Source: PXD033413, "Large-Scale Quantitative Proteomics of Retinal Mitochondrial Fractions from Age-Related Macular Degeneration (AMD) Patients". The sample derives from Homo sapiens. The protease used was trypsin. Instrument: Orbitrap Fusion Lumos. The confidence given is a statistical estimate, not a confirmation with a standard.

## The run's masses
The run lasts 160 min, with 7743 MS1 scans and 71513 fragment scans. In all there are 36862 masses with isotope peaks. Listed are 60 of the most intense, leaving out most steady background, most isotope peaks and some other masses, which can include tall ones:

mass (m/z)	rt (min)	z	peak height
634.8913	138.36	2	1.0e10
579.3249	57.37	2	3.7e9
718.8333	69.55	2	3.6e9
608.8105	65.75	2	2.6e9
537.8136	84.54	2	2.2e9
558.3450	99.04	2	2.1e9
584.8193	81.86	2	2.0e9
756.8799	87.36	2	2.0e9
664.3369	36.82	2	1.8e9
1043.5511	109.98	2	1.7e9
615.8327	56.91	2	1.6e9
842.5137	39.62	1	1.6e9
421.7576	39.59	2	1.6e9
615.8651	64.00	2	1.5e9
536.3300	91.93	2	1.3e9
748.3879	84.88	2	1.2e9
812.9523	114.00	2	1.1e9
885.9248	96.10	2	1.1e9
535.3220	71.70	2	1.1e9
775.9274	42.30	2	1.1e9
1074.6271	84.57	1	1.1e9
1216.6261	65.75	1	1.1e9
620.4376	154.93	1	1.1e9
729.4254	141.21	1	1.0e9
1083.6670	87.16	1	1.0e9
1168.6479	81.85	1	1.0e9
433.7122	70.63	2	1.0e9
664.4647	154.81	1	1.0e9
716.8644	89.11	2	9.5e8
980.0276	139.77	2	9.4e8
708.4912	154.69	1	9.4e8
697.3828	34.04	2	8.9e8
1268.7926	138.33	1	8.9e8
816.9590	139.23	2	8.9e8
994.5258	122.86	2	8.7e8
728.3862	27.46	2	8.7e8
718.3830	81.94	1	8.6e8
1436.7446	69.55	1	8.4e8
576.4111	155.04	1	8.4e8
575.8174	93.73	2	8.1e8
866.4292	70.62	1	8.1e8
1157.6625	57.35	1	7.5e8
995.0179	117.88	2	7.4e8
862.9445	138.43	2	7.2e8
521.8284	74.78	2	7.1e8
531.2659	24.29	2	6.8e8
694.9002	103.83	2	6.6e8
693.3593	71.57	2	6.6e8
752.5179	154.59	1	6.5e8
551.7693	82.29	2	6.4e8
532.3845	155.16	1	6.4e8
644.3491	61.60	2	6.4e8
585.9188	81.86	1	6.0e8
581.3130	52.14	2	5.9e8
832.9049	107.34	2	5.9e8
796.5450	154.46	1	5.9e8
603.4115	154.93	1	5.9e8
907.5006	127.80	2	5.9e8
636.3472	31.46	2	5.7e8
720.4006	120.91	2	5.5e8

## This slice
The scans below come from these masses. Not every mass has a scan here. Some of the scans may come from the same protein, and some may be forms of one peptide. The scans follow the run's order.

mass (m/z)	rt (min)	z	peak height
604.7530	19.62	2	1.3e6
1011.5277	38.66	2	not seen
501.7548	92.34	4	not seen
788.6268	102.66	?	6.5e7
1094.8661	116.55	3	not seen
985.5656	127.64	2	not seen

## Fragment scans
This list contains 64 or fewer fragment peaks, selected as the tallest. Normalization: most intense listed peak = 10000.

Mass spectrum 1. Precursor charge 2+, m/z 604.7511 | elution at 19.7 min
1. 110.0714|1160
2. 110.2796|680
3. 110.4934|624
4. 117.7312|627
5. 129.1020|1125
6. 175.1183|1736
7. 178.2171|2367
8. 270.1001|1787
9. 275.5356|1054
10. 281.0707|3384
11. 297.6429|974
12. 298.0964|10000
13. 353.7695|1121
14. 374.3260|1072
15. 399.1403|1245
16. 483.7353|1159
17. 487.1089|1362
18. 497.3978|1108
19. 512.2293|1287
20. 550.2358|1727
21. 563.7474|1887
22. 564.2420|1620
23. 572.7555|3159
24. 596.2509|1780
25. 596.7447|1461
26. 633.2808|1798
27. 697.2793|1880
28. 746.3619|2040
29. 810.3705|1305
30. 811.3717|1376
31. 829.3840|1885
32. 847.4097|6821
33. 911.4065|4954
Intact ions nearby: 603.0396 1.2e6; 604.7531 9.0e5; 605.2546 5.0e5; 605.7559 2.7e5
Peptide matches: {"C(+57.02)HTIM(+15.99)NC(+57.02)TR": "99%"}
From: Succinate dehydrogenase [ubiquinone] iron-sulfur subunit, mitochondrial (SDHB, P21912)
Peaks accounted for: 175.1183 is y1 | 550.2358 is y4 | 697.2793 is y5 | 810.3705 is y6 | 911.4065 is y7 | 298.0964 is b2 | 399.1403 is b3 | 512.2293 is b4 | 633.2808 is y5-64 | 746.3619 is y6-64 | 847.4097 is y7-64 | 270.1001 is a2 | 572.7555 is p-64(2+) | 110.0714 is imm H

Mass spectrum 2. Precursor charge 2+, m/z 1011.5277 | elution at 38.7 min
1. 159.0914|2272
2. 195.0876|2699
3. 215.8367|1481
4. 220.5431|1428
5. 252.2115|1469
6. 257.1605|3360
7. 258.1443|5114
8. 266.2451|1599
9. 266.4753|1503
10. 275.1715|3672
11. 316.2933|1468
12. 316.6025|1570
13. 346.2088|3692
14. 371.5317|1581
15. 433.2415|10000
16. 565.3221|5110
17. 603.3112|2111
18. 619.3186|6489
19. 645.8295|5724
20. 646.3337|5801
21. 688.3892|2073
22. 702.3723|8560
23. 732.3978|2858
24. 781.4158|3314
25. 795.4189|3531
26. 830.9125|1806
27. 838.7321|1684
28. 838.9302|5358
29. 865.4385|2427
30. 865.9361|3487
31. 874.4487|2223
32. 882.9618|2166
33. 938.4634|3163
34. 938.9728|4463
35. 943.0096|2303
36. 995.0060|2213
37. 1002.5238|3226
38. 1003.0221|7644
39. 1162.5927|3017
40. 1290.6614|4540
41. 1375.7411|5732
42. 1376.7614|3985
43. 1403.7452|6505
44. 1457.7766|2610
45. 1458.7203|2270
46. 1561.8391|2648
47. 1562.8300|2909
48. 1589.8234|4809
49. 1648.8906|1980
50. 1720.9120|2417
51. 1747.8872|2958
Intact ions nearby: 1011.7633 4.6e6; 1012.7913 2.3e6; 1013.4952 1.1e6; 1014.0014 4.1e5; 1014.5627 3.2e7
Peptide matches: {"HGTLRPGVTNEQLWSAQK": "99%"}
From: Sideroflexin-5 (SFXN5, Q8TD22)
Peaks accounted for: 275.1715 is y2 | 346.2088 is y3 | 433.2415 is y4 | 619.3186 is y5 | 732.3978 is y6 | 943.0096 is y17(2+) | 195.0876 is b2 | 565.3221 is b5 | 1162.5927 is b11 | 1290.6614 is b12 | 645.8295 is b12(2+) | 1403.7452 is b13 | 702.3723 is b13(2+) | 1589.8234 is b14 | 795.4189 is b14(2+) | 838.9302 is b15(2+) | 1747.8872 is b16 | 874.4487 is b16(2+) | 938.4634 is b17(2+) | 257.1605 is y2-18 | 258.1443 is y2-17 | 865.4385 is b16-18(2+) | 865.9361 is b16-17(2+) | 1375.7411 is a13 | 1002.5238 is p-18(2+) | 1003.0221 is p-17(2+) | 159.0914 is imm W | 646.3337 is b12(2+)+i | 938.9728 is b17(2+)+i

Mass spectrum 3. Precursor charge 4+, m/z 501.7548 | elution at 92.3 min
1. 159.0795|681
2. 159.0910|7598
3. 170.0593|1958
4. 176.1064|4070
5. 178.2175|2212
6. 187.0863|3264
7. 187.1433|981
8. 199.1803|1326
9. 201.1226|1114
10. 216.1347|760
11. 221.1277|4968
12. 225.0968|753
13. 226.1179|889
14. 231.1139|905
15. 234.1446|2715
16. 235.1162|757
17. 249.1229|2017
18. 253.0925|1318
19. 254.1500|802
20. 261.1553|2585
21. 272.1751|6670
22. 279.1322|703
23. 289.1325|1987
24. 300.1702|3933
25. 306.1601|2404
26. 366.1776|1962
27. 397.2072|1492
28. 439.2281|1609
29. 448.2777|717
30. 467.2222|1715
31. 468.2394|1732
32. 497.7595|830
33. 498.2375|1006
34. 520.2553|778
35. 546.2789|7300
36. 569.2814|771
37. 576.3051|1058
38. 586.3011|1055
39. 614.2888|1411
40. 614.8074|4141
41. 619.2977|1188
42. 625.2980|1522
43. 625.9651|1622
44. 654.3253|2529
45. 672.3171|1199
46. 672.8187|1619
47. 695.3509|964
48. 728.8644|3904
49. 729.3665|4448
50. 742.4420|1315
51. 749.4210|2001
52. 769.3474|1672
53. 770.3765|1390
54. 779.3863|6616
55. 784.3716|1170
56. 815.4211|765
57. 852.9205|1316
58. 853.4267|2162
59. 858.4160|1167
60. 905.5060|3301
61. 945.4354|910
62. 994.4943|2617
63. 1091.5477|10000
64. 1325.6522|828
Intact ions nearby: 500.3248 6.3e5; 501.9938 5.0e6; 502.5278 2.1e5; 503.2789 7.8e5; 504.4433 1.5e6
Peptide matches: {"LWFTLDHPPKDWAYSK": "99%"}
From: NADH-cytochrome b5 reductase 1 (CYB5R1, Q9UHQ9)
Peaks accounted for: 234.1446 is y2 | 397.2072 is y3 | 468.2394 is y4 | 654.3253 is y5 | 769.3474 is y6 | 994.4943 is y8 | 1091.5477 is y9 | 546.2789 is y9(2+) | 614.8074 is y10(2+) | 672.3171 is y11(2+) | 728.8644 is y12(2+) | 779.3863 is y13(2+) | 852.9205 is y14(2+) | 300.1702 is b2 | 216.1347 is y2-18 | 770.3765 is y13-18(2+) | 272.1751 is a2 | 221.1277 is internal FT-28 | 225.0968 is internal DH-28 | 231.1139 is internal FT-18 | 235.1162 is internal HP | 249.1229 is internal FT | 253.0925 is internal DH | 366.1776 is internal LDH | 467.2222 is internal TLDH | 695.3509 is internal PPKDWA | 159.0910 is imm W | 672.8187 is y11(2+)+i | 729.3665 is y12(2+)+i | 853.4267 is y14(2+)+i

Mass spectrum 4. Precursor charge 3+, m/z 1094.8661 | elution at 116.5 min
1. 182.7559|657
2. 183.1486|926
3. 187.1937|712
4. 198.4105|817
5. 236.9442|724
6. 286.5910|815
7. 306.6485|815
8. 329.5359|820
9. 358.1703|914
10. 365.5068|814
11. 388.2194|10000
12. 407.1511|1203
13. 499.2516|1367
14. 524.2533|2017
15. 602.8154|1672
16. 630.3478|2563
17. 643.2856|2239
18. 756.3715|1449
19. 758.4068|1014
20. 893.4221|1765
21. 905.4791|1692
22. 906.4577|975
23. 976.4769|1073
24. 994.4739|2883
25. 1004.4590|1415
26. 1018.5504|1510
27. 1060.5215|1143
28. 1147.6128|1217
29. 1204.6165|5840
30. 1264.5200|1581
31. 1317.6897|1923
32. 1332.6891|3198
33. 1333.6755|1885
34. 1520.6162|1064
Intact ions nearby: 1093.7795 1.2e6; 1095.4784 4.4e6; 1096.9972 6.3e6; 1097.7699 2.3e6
Peptide matches: {"DSGFVHIHTPIITSNDSEGAGELFQLEPSGK": "99%"}
From: Asparaginyl-tRNA synthetase (NARS2, Q96I59)
Peaks accounted for: 388.2194 is y4 | 630.3478 is y6 | 758.4068 is y7 | 905.4791 is y8 | 1018.5504 is y9 | 1147.6128 is y10 | 1332.6891 is y13 | 407.1511 is b4 | 643.2856 is b6 | 756.3715 is b7 | 893.4221 is b8 | 994.4739 is b9 | 1204.6165 is b11 | 602.8154 is b11(2+) | 1317.6897 is b12 | 1004.4590 is b19(2+) | 499.2516 is y5-18 | 976.4769 is b9-18

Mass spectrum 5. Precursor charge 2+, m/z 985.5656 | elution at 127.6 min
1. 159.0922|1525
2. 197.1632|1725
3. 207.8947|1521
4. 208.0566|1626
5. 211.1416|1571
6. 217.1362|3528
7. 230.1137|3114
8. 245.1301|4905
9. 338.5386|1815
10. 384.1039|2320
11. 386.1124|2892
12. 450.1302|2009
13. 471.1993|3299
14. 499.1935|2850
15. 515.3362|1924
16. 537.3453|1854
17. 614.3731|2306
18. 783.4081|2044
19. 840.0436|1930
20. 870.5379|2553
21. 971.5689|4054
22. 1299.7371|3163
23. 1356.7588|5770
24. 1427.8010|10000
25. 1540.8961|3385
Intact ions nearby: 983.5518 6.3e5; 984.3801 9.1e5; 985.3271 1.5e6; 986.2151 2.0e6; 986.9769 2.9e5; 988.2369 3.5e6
Peptide matches: {"KLGMIAGGTGITPMLQLIR": "90%"}
From: NADH-cytochrome b5 reductase 1 (CYB5R1, Q9UHQ9)
Peaks accounted for: 870.5379 is y7 | 971.5689 is y8 | 1299.7371 is y12 | 1356.7588 is y13 | 1427.8010 is y14 | 1540.8961 is y15 | 614.3731 is b6 | 217.1362 is internal MI-28 | 245.1301 is internal MI

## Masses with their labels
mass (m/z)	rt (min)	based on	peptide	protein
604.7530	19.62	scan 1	C(+57.02)HTIM(+15.99)NC(+57.02)TR	SDHB
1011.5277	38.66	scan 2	HGTLRPGVTNEQLWSAQK	SFXN5
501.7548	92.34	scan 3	LWFTLDHPPKDWAYSK	CYB5R1
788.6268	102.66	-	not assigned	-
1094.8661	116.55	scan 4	DSGFVHIHTPIITSNDSEGAGELFQLEPSGK	NARS2
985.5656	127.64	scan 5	KLGMIAGGTGITPMLQLIR	CYB5R1

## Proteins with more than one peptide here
- Scans 3 and 5: 2 peptides of NADH-cytochrome b5 reductase 1 (CYB5R1, Q9UHQ9). These scans cover residues 178-196 and 239-254 of its 305 residues.